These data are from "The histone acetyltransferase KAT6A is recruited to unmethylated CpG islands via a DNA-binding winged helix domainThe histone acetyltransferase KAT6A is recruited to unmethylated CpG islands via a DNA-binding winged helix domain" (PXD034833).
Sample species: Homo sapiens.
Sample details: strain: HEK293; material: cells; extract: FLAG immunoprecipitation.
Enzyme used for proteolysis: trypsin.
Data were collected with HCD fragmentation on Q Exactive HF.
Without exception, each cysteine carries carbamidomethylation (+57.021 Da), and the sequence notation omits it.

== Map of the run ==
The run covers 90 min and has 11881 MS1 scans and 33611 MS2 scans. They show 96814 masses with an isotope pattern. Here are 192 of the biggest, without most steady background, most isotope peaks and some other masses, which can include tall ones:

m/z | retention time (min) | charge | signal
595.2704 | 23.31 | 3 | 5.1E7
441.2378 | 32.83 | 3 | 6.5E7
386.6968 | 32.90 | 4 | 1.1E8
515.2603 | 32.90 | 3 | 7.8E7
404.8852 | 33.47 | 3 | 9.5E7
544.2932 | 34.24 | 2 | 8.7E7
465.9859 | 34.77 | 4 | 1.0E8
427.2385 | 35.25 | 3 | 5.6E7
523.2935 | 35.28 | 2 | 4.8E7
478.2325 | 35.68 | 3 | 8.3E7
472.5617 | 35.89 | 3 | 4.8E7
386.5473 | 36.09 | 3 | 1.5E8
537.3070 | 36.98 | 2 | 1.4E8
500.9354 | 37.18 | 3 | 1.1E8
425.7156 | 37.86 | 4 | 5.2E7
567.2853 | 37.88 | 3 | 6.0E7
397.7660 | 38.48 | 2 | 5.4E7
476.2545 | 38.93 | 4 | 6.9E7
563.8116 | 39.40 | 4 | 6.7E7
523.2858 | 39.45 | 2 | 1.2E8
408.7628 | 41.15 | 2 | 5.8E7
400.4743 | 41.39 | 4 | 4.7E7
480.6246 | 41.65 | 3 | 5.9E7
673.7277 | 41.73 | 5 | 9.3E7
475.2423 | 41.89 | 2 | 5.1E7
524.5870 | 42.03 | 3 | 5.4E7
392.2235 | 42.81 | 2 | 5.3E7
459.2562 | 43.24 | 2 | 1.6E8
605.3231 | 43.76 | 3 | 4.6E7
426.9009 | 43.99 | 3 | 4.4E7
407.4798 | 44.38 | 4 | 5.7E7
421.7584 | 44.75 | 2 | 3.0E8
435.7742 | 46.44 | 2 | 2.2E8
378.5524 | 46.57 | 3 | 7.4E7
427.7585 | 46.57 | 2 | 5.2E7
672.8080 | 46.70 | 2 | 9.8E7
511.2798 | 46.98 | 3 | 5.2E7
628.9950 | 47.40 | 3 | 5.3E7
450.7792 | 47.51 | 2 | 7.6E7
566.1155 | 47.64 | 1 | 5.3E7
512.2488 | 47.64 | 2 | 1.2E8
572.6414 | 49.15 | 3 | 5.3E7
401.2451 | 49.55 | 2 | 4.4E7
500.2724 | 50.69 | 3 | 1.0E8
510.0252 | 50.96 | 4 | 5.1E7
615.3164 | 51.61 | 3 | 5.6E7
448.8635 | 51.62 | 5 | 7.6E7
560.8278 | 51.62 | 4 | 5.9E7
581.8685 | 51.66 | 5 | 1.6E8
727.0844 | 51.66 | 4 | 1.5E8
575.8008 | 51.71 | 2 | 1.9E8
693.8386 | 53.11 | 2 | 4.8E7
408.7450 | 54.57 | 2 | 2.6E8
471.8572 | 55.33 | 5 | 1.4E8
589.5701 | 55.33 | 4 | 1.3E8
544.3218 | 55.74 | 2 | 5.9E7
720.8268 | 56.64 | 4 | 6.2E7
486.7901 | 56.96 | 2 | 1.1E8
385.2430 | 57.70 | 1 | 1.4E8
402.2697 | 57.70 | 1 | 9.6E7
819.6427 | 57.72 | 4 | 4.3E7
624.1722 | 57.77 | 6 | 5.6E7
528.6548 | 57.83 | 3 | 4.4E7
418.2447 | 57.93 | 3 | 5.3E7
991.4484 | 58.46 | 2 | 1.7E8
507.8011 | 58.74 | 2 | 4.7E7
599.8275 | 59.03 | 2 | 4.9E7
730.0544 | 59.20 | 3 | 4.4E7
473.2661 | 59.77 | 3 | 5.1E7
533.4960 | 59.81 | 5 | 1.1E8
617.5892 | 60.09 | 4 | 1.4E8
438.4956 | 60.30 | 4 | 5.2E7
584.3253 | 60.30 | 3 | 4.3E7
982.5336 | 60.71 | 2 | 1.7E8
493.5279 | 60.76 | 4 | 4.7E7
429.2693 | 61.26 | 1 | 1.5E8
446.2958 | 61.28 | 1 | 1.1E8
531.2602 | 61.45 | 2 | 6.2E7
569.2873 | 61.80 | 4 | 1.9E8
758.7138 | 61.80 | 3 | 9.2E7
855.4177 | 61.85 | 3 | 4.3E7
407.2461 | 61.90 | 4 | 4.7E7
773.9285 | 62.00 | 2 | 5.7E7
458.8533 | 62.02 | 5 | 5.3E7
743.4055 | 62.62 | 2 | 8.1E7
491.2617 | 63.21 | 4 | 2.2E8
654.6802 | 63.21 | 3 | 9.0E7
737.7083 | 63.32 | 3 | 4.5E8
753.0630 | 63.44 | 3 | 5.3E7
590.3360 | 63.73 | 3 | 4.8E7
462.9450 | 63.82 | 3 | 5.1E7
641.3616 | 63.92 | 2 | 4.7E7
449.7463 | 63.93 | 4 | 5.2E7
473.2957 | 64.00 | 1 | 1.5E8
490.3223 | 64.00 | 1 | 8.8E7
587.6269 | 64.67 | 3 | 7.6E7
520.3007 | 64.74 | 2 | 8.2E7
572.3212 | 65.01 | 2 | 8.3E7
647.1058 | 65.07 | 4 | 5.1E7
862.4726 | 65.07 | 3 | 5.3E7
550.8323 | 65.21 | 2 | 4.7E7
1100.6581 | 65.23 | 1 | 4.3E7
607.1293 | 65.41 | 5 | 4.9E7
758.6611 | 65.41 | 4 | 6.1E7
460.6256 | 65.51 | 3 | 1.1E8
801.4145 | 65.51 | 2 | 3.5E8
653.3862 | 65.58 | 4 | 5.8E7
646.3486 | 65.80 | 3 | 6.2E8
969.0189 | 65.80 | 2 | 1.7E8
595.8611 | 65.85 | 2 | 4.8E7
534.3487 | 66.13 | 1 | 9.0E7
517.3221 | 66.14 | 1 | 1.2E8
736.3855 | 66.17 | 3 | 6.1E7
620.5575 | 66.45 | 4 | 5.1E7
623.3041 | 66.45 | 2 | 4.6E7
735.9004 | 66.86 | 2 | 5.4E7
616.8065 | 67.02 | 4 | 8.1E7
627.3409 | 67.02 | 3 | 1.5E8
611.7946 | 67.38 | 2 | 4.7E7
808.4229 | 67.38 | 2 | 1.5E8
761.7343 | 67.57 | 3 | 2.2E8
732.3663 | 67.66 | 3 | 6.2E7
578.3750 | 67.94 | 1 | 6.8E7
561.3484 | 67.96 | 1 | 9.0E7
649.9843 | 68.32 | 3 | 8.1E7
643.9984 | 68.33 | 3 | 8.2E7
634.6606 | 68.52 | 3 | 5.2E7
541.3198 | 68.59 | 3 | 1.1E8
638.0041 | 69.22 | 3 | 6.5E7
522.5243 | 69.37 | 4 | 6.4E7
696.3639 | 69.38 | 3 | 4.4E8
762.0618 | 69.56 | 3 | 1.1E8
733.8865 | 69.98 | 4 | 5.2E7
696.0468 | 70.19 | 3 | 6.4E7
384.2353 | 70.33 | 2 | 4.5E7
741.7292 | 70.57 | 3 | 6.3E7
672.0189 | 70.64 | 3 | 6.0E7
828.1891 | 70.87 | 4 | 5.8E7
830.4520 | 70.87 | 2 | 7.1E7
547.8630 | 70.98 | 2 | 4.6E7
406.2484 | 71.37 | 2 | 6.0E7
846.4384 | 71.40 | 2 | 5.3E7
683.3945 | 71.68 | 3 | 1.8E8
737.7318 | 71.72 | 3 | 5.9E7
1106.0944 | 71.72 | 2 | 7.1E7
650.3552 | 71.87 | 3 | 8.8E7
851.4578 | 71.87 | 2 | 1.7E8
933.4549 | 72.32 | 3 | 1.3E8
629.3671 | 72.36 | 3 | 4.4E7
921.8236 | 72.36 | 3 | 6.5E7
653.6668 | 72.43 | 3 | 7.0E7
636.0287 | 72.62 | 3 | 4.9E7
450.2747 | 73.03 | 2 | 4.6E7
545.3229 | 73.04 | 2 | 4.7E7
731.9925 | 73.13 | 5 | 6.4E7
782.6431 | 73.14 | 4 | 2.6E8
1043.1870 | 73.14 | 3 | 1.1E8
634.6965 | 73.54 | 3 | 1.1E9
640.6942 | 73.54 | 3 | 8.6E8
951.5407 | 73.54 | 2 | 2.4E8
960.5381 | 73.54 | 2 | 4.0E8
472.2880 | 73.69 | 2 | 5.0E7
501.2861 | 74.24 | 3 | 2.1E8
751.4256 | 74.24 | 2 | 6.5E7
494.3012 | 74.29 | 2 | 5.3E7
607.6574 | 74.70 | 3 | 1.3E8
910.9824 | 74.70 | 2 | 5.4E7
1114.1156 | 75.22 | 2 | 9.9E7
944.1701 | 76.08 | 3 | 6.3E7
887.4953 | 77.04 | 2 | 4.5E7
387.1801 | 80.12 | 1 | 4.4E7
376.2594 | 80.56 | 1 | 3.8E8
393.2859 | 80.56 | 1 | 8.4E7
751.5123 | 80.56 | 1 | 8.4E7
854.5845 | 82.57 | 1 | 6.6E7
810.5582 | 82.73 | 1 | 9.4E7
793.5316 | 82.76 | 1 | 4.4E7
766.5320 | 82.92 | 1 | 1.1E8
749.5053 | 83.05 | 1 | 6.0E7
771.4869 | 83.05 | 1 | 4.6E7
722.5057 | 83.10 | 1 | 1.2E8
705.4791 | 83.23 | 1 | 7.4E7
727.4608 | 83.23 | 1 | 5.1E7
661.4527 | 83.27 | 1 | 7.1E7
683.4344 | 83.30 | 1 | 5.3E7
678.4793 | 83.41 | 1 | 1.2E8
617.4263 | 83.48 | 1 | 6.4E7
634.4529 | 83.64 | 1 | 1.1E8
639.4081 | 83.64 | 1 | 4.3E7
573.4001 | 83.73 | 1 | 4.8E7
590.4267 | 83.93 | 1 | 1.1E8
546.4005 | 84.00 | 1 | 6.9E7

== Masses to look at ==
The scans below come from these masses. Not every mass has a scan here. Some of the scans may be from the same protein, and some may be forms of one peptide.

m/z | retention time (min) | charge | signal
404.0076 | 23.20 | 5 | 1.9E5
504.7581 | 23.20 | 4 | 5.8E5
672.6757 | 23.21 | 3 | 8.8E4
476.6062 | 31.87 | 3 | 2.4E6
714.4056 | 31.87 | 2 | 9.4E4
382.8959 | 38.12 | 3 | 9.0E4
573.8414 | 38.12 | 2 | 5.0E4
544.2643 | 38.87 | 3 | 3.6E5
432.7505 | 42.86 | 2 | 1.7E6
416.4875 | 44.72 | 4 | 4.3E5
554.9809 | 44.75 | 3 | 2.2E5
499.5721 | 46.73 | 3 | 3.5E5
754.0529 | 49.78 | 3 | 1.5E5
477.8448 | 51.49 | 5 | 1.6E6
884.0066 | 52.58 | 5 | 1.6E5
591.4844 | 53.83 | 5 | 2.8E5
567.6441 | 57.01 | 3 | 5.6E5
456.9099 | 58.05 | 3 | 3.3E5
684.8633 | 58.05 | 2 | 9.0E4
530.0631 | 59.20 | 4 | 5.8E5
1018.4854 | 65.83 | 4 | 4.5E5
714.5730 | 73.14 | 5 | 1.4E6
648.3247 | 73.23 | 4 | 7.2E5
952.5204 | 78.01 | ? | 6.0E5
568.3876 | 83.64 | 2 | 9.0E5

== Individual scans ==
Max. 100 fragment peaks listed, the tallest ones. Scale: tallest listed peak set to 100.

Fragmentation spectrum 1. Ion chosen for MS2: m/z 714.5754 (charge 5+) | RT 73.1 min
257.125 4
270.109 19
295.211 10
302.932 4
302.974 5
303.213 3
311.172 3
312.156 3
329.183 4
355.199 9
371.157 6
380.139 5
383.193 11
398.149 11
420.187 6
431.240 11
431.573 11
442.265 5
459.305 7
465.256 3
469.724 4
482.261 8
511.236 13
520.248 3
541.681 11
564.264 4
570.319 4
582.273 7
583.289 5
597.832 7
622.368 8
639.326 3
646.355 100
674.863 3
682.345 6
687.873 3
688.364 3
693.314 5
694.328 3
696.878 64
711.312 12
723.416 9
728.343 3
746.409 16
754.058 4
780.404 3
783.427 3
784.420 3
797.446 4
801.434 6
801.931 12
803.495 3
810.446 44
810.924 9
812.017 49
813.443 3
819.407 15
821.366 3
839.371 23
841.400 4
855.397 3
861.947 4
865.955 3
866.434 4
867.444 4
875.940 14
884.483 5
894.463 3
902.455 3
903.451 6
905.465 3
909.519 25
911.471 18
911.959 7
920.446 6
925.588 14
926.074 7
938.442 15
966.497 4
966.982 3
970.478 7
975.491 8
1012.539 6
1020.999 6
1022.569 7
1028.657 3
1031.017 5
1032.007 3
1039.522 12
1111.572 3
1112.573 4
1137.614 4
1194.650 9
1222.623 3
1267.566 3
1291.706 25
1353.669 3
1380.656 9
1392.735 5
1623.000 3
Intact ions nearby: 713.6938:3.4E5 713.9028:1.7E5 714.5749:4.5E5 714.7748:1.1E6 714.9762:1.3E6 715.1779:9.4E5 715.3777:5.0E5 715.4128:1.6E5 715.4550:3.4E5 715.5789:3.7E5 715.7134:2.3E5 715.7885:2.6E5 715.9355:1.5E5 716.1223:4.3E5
Fragment ions: y12 2+ (646.355), y13 2+ (696.878), y7 (810.446), y8 (909.519), y12 (1291.706), b7 (839.371), int PGD (270.109), b16 2+ (911.471), y14 2+ (746.409), b8 (938.442), b14 2+ (819.407), b15 2+ (875.940), b4 (511.236), b6 (711.312), y15-NH3 2+ (801.931), b18 2+ (1039.522), b3 (398.149), int PGDI (383.193), y12 3+ iso1 (431.573), y12 3+ (431.240), int VTPG (355.199), b12 (1380.656), y11 (1194.650), y6 (723.416), y5 (622.368), int PGDIV (482.261), b17 2+ (975.491), y4 (459.305), b5 (582.273), y11 2+ (597.832), y15-H2O 2+ (801.434), b7 2+ (420.187), int TPGD (371.157), y13 (1392.735), b6-H2O (693.314), int KELA (442.265), b18-NH3 2+ (1031.017), b3-H2O (380.139), b8 2+ (469.724), b17-H2O 2+ (966.497), b15-NH3 2+ (867.444), b5-H2O (564.264), y10 (1137.614), int QVT (329.183), int QQ (257.125), b9 2+ (520.248), y13-H2O 2+ (687.873), int QVT-H2O (311.172), b17-NH3 2+ (966.982), y16-NH3 2+ (865.955), b11 (1267.566), y2 (303.213), b7-H2O (821.366), b16-H2O 2+ (902.455), y13-NH3 2+ (688.364)
Call: EMHLAEQVTNNLKELAQQVTPGDIVSTYGVRK - 0.99
From: Bromodomain-containing protein 7 (BRD7, Q9NPI1)

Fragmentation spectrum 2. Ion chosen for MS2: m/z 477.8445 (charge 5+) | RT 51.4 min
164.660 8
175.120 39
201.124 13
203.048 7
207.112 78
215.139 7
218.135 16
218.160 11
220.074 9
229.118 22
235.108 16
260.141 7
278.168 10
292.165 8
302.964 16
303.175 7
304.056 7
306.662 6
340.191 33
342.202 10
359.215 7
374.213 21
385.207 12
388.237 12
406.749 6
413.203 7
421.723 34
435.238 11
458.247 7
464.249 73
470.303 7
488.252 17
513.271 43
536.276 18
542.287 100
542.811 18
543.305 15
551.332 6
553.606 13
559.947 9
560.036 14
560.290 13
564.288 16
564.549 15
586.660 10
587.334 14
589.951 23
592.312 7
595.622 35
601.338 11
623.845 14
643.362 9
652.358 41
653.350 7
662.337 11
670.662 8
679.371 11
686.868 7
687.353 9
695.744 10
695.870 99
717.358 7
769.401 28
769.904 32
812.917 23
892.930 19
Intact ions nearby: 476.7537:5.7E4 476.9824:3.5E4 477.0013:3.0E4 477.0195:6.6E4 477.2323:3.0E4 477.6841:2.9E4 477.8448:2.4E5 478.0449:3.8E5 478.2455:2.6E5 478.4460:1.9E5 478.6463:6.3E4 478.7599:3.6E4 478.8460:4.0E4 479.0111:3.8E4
Fragment ions: y14 3+ (542.287), y12 2+ (695.870), int SF-CO (207.112), y12 3+ (464.249), y13 3+ (513.271), y11 2+ (652.358), y1 (175.120), y15 3+ (595.622), y7 2+ (421.723), y6 2+ (340.191), y13 2+ iso1 (769.904), y13 2+ (769.401), y14 2+ (812.917), int VE (229.118), y15 2+ (892.930), b4 (488.252), int SF (235.108), y10 2+ (623.845), int VE-CO (201.124), y3 (388.237), b5 (601.338), y6-NH3 (662.337), y11 3+ (435.238), y6 (679.371), int VEL (342.202), y12-NH3 2+ (687.353), b5-H2O 2+ (292.165), b3 (359.215), y12-H2O 2+ (686.868), y7-NH3 2+ (413.203), b2 (260.141)
Call: MKVELCSFSGYKIYPGHGRR - 0.99
From: Large ribosomal subunit protein eL24 (RPL24, P83731)

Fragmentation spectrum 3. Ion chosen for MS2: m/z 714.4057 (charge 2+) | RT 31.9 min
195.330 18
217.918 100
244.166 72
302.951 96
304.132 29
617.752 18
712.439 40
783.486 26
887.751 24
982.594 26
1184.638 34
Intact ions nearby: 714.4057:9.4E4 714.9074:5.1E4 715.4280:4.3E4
Fragment ions: y2 (244.166), y7 (712.439), b13 (1184.638), b3 (304.132), y8 (783.486), y10 (982.594)
Call: TAMAAAKAPTKAAPK - 0.90
From: Large ribosomal subunit protein eL24 (RPL24, P83731)

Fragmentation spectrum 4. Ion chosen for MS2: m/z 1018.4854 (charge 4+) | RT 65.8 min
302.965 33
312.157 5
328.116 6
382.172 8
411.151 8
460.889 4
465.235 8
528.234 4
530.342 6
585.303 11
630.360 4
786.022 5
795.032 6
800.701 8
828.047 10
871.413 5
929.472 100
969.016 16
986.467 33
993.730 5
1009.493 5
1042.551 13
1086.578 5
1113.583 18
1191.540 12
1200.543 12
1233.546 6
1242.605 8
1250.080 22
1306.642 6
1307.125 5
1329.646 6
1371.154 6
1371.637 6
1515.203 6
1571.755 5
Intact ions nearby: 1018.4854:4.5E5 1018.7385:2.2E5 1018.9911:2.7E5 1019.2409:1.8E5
Fragment ions: y9 (929.472), b20 2+ (986.467), b25 2+ (1250.080), y11 (1113.583), y10 (1042.551), b24-H2O 2+ (1191.540), b24 2+ (1200.543), b24 3+ (800.701), y9 2+ (465.235), y13 (1329.646), b27 2+ (1371.154), int PDD (328.116), b26 2+ (1306.642), b26 3+ (871.413), y6 (630.360), int PDDTV (528.234)
Call: TEAGAETRSPGKAEAESDALPDDTVIESEALPSDIAAEAR isolated at M+1 - 0.30
From: ATP-dependent RNA helicase DDX24 (DDX24, Q9GZR7), if the peptide is right

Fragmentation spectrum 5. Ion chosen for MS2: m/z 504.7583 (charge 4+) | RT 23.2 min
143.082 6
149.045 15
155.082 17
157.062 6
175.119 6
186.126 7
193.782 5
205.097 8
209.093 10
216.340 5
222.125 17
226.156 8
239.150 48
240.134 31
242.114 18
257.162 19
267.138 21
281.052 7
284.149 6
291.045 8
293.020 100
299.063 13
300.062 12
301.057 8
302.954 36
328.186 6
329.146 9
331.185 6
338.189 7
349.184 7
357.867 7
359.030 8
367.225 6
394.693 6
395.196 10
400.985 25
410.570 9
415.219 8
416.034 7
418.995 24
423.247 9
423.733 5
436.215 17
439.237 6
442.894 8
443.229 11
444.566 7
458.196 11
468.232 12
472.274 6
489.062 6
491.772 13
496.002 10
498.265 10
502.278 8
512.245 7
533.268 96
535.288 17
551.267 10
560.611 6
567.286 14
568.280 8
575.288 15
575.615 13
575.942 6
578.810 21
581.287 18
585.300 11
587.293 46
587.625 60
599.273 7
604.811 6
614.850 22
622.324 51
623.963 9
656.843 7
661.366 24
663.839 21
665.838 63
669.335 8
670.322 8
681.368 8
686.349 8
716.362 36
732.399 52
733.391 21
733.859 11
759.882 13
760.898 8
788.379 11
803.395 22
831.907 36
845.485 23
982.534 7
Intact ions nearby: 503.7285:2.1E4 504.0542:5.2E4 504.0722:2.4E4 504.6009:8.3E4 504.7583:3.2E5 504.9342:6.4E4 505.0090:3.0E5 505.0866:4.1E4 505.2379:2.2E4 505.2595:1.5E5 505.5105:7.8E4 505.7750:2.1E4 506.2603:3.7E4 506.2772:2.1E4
Fragment ions: y5 (533.268), y13 2+ (665.838), y18 3+ iso1 (587.625), y7 (732.399), y12 2+ (622.324), b2-H2O (239.150), y18 3+ (587.293), y17 2+ (831.907), y14 2+ (716.362), b2-NH3 (240.134), y6 (661.366), y8 (845.485), y16 2+ (803.395), y11 2+ (578.810), y5 2+ (267.138), b2 (257.162), int PGS (242.114), y10 2+ (535.288), int PG (155.082), y4 (436.215), b6-H2O (567.286), y15 2+ (759.882), y9 2+ (491.772), b6 (585.300), b15-NH3 2+ (733.859), b5 (498.265), y8 2+ (423.247), int PGSS (329.146), y12 3+ (415.219), b7 (686.349), b14-H2O 2+ (669.335), int KP (226.156), b6-NH3 (568.280), y3 (349.184), y9 (982.534), y13-H2O 2+ (656.843), b6-H2O 2+ (284.149), y1 (175.119), y6 2+ (331.185), y9 3+ (328.186)
Call: KQPGSSTSSSSHLAKPSSSR - 0.99
From: ORC ubiquitin ligase 1 (OBI1, Q5W0B1)

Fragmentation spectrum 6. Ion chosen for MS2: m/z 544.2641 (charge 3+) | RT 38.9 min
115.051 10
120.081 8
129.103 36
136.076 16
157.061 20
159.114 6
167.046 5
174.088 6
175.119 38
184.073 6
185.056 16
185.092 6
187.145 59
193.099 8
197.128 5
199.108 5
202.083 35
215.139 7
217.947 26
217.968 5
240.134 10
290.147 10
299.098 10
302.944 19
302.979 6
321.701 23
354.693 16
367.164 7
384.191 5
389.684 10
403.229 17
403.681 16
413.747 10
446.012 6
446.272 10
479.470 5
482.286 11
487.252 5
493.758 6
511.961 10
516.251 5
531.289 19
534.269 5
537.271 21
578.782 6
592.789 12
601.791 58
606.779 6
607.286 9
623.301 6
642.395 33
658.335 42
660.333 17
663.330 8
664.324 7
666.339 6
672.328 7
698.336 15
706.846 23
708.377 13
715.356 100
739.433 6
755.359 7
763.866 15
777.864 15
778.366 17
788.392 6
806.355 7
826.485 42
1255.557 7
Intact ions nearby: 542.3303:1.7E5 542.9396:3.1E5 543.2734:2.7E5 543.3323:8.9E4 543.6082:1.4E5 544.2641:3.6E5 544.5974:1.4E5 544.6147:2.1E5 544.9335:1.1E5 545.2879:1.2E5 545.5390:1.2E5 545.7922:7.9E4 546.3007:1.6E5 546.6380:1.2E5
Fragment ions: y11 2+ (715.356), y9 2+ (601.791), y10 2+ (658.335), y1 (175.119), b2 (202.083), y11-NH3 2+ (706.846), y8 2+ (537.271), y4 (531.289), y5 (660.333), y3 (403.229), b2-NH3 (185.056), y12-NH3 2+ (763.866), y9-H2O 2+ (592.789), b3-NH3 (299.098), y2 (290.147), y6 (788.392), a2 (174.088), b2-H2O (184.073)
Call: SNNLEREQEQLDR - 0.99
From: Bromodomain-containing protein 7 (BRD7, Q9NPI1)

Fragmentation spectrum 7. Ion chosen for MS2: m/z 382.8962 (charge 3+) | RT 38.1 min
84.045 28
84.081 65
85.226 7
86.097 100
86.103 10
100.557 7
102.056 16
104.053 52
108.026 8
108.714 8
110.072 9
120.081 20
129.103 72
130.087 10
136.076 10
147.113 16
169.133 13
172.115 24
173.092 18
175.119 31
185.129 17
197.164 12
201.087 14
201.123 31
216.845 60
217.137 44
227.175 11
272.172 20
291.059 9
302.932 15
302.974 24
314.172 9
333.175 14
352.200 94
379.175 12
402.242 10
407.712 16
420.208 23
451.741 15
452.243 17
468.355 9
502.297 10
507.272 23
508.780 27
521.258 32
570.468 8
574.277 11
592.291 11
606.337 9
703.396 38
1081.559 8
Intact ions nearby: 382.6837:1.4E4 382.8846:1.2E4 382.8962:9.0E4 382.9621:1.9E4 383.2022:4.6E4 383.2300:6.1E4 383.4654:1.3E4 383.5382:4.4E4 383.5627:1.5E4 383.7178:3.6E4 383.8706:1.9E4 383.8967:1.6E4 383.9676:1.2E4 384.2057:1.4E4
Fragment ions: L/I immonium (86.097), y1-H2O (129.103), K-NH3 immonium (84.081), y5 (521.258), E-H2O immonium (84.045), y4 (420.208), E immonium (102.056), y1 (147.113), y3 (333.175), b3-H2O 2+ (169.133), y6-H2O (574.277), y6 (592.291), y1-NH3 (130.087), b4 (468.355)
Call: KLLLSATSGEK - 0.99
From: RNA-binding protein 28 (RBM28, Q9NW13)

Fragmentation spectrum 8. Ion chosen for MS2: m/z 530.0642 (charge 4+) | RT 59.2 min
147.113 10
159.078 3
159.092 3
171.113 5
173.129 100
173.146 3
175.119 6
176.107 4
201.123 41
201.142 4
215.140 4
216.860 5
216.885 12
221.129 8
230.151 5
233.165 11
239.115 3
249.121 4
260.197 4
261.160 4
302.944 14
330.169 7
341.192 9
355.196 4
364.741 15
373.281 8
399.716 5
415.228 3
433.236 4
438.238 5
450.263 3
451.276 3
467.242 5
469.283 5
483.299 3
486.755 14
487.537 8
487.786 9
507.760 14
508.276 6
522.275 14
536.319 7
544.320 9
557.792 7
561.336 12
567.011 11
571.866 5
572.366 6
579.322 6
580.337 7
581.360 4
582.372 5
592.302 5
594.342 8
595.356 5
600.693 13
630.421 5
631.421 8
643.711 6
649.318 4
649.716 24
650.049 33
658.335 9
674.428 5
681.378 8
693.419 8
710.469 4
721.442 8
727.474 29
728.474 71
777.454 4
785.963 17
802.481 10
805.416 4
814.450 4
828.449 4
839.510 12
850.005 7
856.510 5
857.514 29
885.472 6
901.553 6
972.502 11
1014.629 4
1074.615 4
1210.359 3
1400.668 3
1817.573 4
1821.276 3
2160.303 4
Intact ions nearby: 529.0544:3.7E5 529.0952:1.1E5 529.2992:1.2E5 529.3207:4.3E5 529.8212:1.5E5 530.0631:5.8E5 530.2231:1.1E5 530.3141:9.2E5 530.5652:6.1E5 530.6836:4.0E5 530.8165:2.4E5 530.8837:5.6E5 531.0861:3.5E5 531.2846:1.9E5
Fragment ions: y17 3+ iso1 (650.049), y17 3+ (649.716), y14 2+ (785.963), y16 3+ (600.693), y5 (561.336), y15 3+ (567.011), y1 (147.113), y7 (802.481), y17 4+ iso1 (487.786), y17 4+ (487.537), y13 2+ (721.442), b6-NH3 2+ (330.169), y15 2+ (850.005), y10 2+ iso1 (572.366), y8 (901.553), b2 (171.113), y10 2+ (571.866), y6 (674.428), y14-NH3 2+ (777.454), y9 (1014.629), y4 (433.236), y4-H2O (415.228), y8 2+ (451.276)
Call: GIFTKEDALKLVQLKQTGK - 0.99
From: Pyruvate dehydrogenase protein X component, mitochondrial (PDHX, O00330)
Another precursor seems to contribute: FLKGQKDVSALFGGSAASGFHQQLR (5+), giving y1 (175.119), b2 (261.160), y4 (544.320), y5 (681.378), y6 (828.449), y7 (885.472), y8 (972.502)

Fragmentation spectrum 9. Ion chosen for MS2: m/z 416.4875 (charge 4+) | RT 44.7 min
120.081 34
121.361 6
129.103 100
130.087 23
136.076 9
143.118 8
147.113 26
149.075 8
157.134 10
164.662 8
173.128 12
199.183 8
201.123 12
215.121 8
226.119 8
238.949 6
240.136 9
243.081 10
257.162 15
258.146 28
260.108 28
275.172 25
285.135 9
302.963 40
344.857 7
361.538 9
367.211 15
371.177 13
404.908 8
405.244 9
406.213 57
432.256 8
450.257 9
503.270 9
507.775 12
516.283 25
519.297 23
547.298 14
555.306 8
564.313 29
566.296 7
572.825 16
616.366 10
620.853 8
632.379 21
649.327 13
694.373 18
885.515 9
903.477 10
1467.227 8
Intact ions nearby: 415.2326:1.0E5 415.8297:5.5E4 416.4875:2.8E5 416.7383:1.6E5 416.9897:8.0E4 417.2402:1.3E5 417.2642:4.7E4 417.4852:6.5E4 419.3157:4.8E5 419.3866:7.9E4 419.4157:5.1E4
Fragment ions: y1-H2O (129.103), y3 (406.213), b10-NH3 2+ (564.313), y2-NH3 (258.146), y1 (147.113), y2 (275.172), b9 2+ (516.283), y1-NH3 (130.087), y4 (519.297), y5 (632.379), b10 2+ (572.825), y2-H2O (257.162), b9-NH3 2+ (507.775), b8-NH3 2+ (450.257), b4 (503.270), b11-NH3 2+ (620.853)
Call: KMDKTAKLDLLMQK - 0.90
From: ATP-dependent RNA helicase DDX24 (DDX24, Q9GZR7)

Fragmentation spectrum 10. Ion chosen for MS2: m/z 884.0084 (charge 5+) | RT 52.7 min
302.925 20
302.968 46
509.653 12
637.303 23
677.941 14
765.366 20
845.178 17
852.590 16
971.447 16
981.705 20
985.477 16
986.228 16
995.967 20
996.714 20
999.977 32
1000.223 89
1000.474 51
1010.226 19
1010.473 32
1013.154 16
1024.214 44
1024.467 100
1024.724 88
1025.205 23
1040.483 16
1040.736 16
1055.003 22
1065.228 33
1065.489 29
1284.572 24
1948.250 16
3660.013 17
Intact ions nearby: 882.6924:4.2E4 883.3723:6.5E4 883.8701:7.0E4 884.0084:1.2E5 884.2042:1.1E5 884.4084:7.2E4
Fragment ions: -
Call: unidentified

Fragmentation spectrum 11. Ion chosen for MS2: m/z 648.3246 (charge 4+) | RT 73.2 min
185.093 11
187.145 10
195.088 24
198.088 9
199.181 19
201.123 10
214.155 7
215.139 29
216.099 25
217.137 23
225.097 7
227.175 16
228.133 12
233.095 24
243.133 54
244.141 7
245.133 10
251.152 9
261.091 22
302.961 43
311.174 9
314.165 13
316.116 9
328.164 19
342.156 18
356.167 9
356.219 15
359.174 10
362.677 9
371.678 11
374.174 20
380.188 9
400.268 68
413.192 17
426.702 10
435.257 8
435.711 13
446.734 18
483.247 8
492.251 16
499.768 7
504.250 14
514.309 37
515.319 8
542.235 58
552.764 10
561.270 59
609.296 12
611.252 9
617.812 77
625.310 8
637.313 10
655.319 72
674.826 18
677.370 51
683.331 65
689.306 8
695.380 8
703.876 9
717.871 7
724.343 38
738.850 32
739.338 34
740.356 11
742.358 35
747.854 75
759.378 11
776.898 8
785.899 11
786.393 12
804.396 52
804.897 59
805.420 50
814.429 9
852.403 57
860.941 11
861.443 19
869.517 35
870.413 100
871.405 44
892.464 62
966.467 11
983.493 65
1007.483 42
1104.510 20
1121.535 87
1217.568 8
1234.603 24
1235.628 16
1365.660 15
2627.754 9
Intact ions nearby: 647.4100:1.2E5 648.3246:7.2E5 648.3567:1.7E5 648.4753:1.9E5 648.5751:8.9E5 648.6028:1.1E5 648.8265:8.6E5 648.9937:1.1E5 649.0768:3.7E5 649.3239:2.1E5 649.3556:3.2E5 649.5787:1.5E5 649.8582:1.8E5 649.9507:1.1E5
Fragment ions: b8 (870.413), y9 (1121.535), y10 2+ (617.812), y12 2+ (747.854), b6 (655.319), y3 (400.268), b9 (983.493), y11 2+ (683.331), y7 (892.464), y13 2+ iso1 (804.897), y9 2+ (561.270), b5 (542.235), b8-H2O (852.403), int EL (243.133), y13 2+ (804.396), y5 (677.370), y8 (1007.483), b7-H2O (724.343), y4 (514.309), b7 (742.358), y12-NH3 2+ (739.338), y12-H2O 2+ (738.850), int EL-CO (215.139), int SQ (216.099), b2 (195.088), int EM-CO (233.095), y10 (1234.603), int ML-CO (217.137), int EM (261.091), int LEM (374.174), y9-NH3 (1104.510), y14 2+ iso1 (861.443), int LL-CO (199.181), b6 2+ (328.164), y11-NH3 2+ (674.826), b3 (342.156), y7 2+ (446.734), b4 (413.192), int LL (227.175), b9 2+ (492.251), int LLE (356.219), y11 (1365.660), y8 2+ (504.250), a3 (314.165), b8 2+ (435.711), int LN (228.133), y10-NH3 2+ (609.296), b9-NH3 (966.467), b7 2+ (371.678), y14 2+ (860.941), int LS (201.123), b6-H2O (637.313), int ML (245.133), int MLN (359.174), b8-H2O 2+ (426.702), int SQ-H2O (198.088), b7-H2O 2+ (362.677), b9-H2O 2+ (483.247)
Call: GHFAELSQLLEMLNDSQYNPKR - 0.99
From: ATP-dependent RNA helicase DDX24 (DDX24, Q9GZR7)

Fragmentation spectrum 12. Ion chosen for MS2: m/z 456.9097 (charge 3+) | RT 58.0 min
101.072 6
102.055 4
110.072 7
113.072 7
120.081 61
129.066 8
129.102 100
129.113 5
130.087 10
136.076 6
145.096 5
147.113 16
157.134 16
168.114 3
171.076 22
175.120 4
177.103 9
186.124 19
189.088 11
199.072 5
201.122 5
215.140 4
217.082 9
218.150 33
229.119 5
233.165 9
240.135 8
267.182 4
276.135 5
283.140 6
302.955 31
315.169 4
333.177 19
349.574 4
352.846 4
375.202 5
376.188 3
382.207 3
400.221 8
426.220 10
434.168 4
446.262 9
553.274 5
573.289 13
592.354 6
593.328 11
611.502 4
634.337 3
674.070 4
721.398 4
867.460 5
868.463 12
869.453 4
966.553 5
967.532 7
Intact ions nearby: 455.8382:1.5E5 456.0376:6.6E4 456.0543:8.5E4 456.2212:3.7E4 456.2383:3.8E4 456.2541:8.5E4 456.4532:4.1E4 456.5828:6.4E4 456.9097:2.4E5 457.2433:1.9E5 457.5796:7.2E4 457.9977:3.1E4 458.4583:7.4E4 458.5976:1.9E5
Fragment ions: y1-H2O (129.102), F immonium (120.081), y2 (218.150), y3 (333.177), y1 (147.113), y7 (868.463), y5 (593.328), a2 (189.088), y1-NH3 (130.087), y7-NH3 2+ (426.220), y4 (446.262), b2 (217.082), int DGKV (400.221), y8 (967.532), Q immonium (101.072), y2-NH3 (201.122), b2-H2O (199.072), int VFQ (375.202), y3-H2O (315.169), y6 (721.398), int FLN[Deamidated] (376.188), y11 2+ (634.337)
Call: TDGKVFQFLN[Deamidated]AK - 0.99
From: Large ribosomal subunit protein eL24 (RPL24, P83731)

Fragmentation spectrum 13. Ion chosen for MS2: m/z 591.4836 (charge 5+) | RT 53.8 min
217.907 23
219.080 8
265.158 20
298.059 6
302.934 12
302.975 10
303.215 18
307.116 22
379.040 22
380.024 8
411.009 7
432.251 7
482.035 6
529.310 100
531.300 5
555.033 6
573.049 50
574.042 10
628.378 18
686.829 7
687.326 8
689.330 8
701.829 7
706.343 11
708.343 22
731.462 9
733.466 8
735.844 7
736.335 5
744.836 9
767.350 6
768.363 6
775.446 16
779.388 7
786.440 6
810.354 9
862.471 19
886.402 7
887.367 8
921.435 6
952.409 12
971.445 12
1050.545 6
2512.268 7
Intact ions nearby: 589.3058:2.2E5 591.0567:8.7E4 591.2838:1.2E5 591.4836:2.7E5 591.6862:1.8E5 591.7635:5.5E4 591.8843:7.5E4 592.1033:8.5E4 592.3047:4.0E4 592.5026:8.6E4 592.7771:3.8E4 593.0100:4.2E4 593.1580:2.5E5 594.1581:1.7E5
Fragment ions: y4 (529.310), y4 2+ (265.158), y7 (862.471), y2 (303.215), y5 (628.378), y6 (775.446), b14 2+ (810.354), b2 (219.080), y3 (432.251), y9 (1050.545)
Call: MSSEMHSLHNHLQSPWSTSFVPEKR isolated at M+1 - 0.90
From: ORC ubiquitin ligase 1 (OBI1, Q5W0B1)

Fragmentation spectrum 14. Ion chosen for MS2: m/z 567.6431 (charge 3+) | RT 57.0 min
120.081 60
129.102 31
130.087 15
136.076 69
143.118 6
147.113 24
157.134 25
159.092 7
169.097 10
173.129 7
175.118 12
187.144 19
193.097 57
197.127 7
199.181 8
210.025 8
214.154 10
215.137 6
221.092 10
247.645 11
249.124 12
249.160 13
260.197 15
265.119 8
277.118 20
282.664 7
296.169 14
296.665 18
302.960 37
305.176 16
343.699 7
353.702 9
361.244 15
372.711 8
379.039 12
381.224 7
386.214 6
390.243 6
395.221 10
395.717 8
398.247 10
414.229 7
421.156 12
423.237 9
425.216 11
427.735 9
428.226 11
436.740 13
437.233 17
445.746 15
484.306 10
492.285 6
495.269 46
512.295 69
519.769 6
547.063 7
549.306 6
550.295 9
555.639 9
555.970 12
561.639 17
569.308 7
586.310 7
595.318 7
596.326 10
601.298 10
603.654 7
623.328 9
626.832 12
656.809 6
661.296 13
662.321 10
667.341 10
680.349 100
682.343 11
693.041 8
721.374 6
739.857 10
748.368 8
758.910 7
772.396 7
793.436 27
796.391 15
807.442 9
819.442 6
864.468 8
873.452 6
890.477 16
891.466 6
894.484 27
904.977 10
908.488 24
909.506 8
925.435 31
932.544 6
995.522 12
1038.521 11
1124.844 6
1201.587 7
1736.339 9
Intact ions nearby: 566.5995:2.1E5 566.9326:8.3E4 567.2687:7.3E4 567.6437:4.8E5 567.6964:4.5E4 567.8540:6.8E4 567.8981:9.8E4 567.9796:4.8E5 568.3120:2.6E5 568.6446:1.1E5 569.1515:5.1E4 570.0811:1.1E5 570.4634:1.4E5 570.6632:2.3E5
Fragment ions: y6 (680.349), b4 (512.295), b4-NH3 (495.269), y1-H2O (129.102), y8 (894.484), y7 (793.436), y1 (147.113), b8 (908.488), int TI-CO (187.144), b5-NH3 2+ (296.665), prec-H2O 3+ (561.639), b5 2+ (305.176), b8-H2O (890.477), b8-H2O 2+ (445.746), y2 (260.197), y1-NH3 (130.087), y3 (361.244), b5-H2O 2+ (296.169), int GMMT (421.156), y9 (995.522), b4-H2O 2+ (247.645), b7-H2O 2+ (395.221), b3 (398.247), b11-H2O 2+ (596.326), a2 (214.154), int PTTIGM (601.298), b12-NH3 2+ (662.321), b7 (807.442), b6 2+ (353.702), y5 (623.328), b7-NH3 2+ (395.717), int TI-H2O (197.127), b3-NH3 (381.224), y11 2+ (595.318), y11-H2O 2+ (586.310), y4 (492.285), b13 2+ (721.374), b8-NH3 (891.466), int TI (215.137)
Call: QLRNPPTTIGMMTLK - 0.99
From: Telomeric repeat-binding factor 2 (TERF2, Q15554)
Another precursor seems to contribute: GYFEYIEENKYSR (3+), giving y1 (175.118), b2 (221.092), y3 (425.216), y6 (796.391), y7 (925.435), y8 (1038.521), y9 (1201.587)

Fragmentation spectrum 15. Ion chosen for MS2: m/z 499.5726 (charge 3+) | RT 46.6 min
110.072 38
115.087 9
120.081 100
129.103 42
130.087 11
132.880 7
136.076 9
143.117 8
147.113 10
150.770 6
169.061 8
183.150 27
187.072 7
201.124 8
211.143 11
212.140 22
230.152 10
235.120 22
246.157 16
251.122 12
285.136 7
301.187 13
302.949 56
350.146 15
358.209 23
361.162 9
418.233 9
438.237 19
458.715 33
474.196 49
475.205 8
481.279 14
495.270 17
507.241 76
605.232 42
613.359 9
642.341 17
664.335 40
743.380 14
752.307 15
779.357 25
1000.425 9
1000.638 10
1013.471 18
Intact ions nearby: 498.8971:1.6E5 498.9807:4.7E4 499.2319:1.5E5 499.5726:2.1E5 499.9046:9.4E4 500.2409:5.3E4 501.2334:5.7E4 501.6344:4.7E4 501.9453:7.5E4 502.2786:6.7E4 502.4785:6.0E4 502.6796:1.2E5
Fragment ions: F immonium (120.081), y9 2+ (507.241), y1-H2O (129.103), y6 (664.335), H immonium (110.072), y8 2+ (458.715), int PI-CO (183.150), y7 (779.357), int PH (235.120), y4 (438.237), y9 (1013.471), int PHD (350.146), int PI (211.143), y1-NH3 (130.087), y1 (147.113), b2-H2O (169.061), b2 (187.072)
Call: EGSPIPHDPEFGSK - 0.99
From: Forkhead box protein K1 (FOXK1, P85037)

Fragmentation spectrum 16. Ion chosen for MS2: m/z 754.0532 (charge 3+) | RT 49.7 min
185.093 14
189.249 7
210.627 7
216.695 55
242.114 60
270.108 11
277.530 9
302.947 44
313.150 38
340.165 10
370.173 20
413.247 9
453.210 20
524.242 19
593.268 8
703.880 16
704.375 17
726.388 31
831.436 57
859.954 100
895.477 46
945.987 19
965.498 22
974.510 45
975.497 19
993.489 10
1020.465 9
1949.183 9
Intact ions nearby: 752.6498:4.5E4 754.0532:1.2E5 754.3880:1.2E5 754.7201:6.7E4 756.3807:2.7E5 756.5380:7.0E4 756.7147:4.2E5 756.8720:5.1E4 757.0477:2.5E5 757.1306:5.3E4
Fragment ions: y18 2+ (859.954), b3 (242.114), y17 2+ (831.436), y19 2+ (895.477), y21 2+ (974.510), b4 (313.150), y7 (726.388), y21-H2O 2+ (965.498), b6-H2O (453.210), b5 (370.173), b7-H2O (524.242), y20 2+ (945.987), y14 2+ iso1 (704.375), y14 2+ (703.880), b2 (185.093)
Call: [Acetyl]-AAGAGTAGPASGPGVVRDPAASQPR - 0.90
From: Telomeric repeat-binding factor 2 (TERF2, Q15554)

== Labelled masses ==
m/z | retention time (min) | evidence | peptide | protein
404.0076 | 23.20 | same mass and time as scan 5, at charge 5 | KQPGSSTSSSSHLAKPSSSR | OBI1
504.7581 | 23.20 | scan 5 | KQPGSSTSSSSHLAKPSSSR | OBI1
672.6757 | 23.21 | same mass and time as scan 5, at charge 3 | KQPGSSTSSSSHLAKPSSSR | OBI1
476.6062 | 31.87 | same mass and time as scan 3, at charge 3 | TAMAAAKAPTKAAPK | RPL24
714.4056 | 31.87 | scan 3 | TAMAAAKAPTKAAPK | RPL24
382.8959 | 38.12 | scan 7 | KLLLSATSGEK | RBM28
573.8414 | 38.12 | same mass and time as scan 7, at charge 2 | KLLLSATSGEK | RBM28
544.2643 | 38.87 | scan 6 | SNNLEREQEQLDR | BRD7
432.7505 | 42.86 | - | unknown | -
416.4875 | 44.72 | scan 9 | KMDKTAKLDLLMQK | DDX24
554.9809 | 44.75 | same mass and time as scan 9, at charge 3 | KMDKTAKLDLLMQK | DDX24
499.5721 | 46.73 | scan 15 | EGSPIPHDPEFGSK | FOXK1
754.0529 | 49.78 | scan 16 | [Acetyl]-AAGAGTAGPASGPGVVRDPAASQPR | TERF2
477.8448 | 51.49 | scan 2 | MKVELCSFSGYKIYPGHGRR | RPL24
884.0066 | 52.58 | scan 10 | unknown | -
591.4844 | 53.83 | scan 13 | MSSEMHSLHNHLQSPWSTSFVPEKR isolated at M+1 | OBI1
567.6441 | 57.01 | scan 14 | QLRNPPTTIGMMTLK | TERF2
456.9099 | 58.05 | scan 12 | TDGKVFQFLN[Deamidated]AK | RPL24
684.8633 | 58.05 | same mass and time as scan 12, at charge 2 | TDGKVFQFLN[Deamidated]AK | RPL24
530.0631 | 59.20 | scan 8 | GIFTKEDALKLVQLKQTGK | PDHX
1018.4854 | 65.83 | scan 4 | TEAGAETRSPGKAEAESDALPDDTVIESEALPSDIAAEAR isolated at M+1 (only a guess) | DDX24, if the peptide is right
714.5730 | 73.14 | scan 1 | EMHLAEQVTNNLKELAQQVTPGDIVSTYGVRK | BRD7
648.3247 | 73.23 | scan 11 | GHFAELSQLLEMLNDSQYNPKR | DDX24
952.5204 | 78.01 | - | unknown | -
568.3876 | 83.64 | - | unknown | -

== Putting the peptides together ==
- Scans 1 and 6: 2 peptides of Bromodomain-containing protein 7 (BRD7, Q9NPI1). These scans cover residues 308-320 and 582-613 of its 651 residues.
- Scans 2, 3 and 12: 3 peptides of Large ribosomal subunit protein eL24 (RPL24, P83731). These scans cover residues 1-20, 24-35 and 125-139 of its 157 residues.
- Scans 5 and 13: 2 peptides of ORC ubiquitin ligase 1 (OBI1, Q5W0B1). These scans cover residues 300-319 and 675-699 of its 726 residues.
- Scans 9 and 11: 2 peptides of ATP-dependent RNA helicase DDX24 (DDX24, Q9GZR7). These scans cover residues 480-501 and 528-541 of its 859 residues. Scan 4 may belong here too.
- Scans 14 and 16: 2 peptides of Telomeric repeat-binding factor 2 (TERF2, Q15554). These scans cover residues 2-26 and 317-331 of its 542 residues.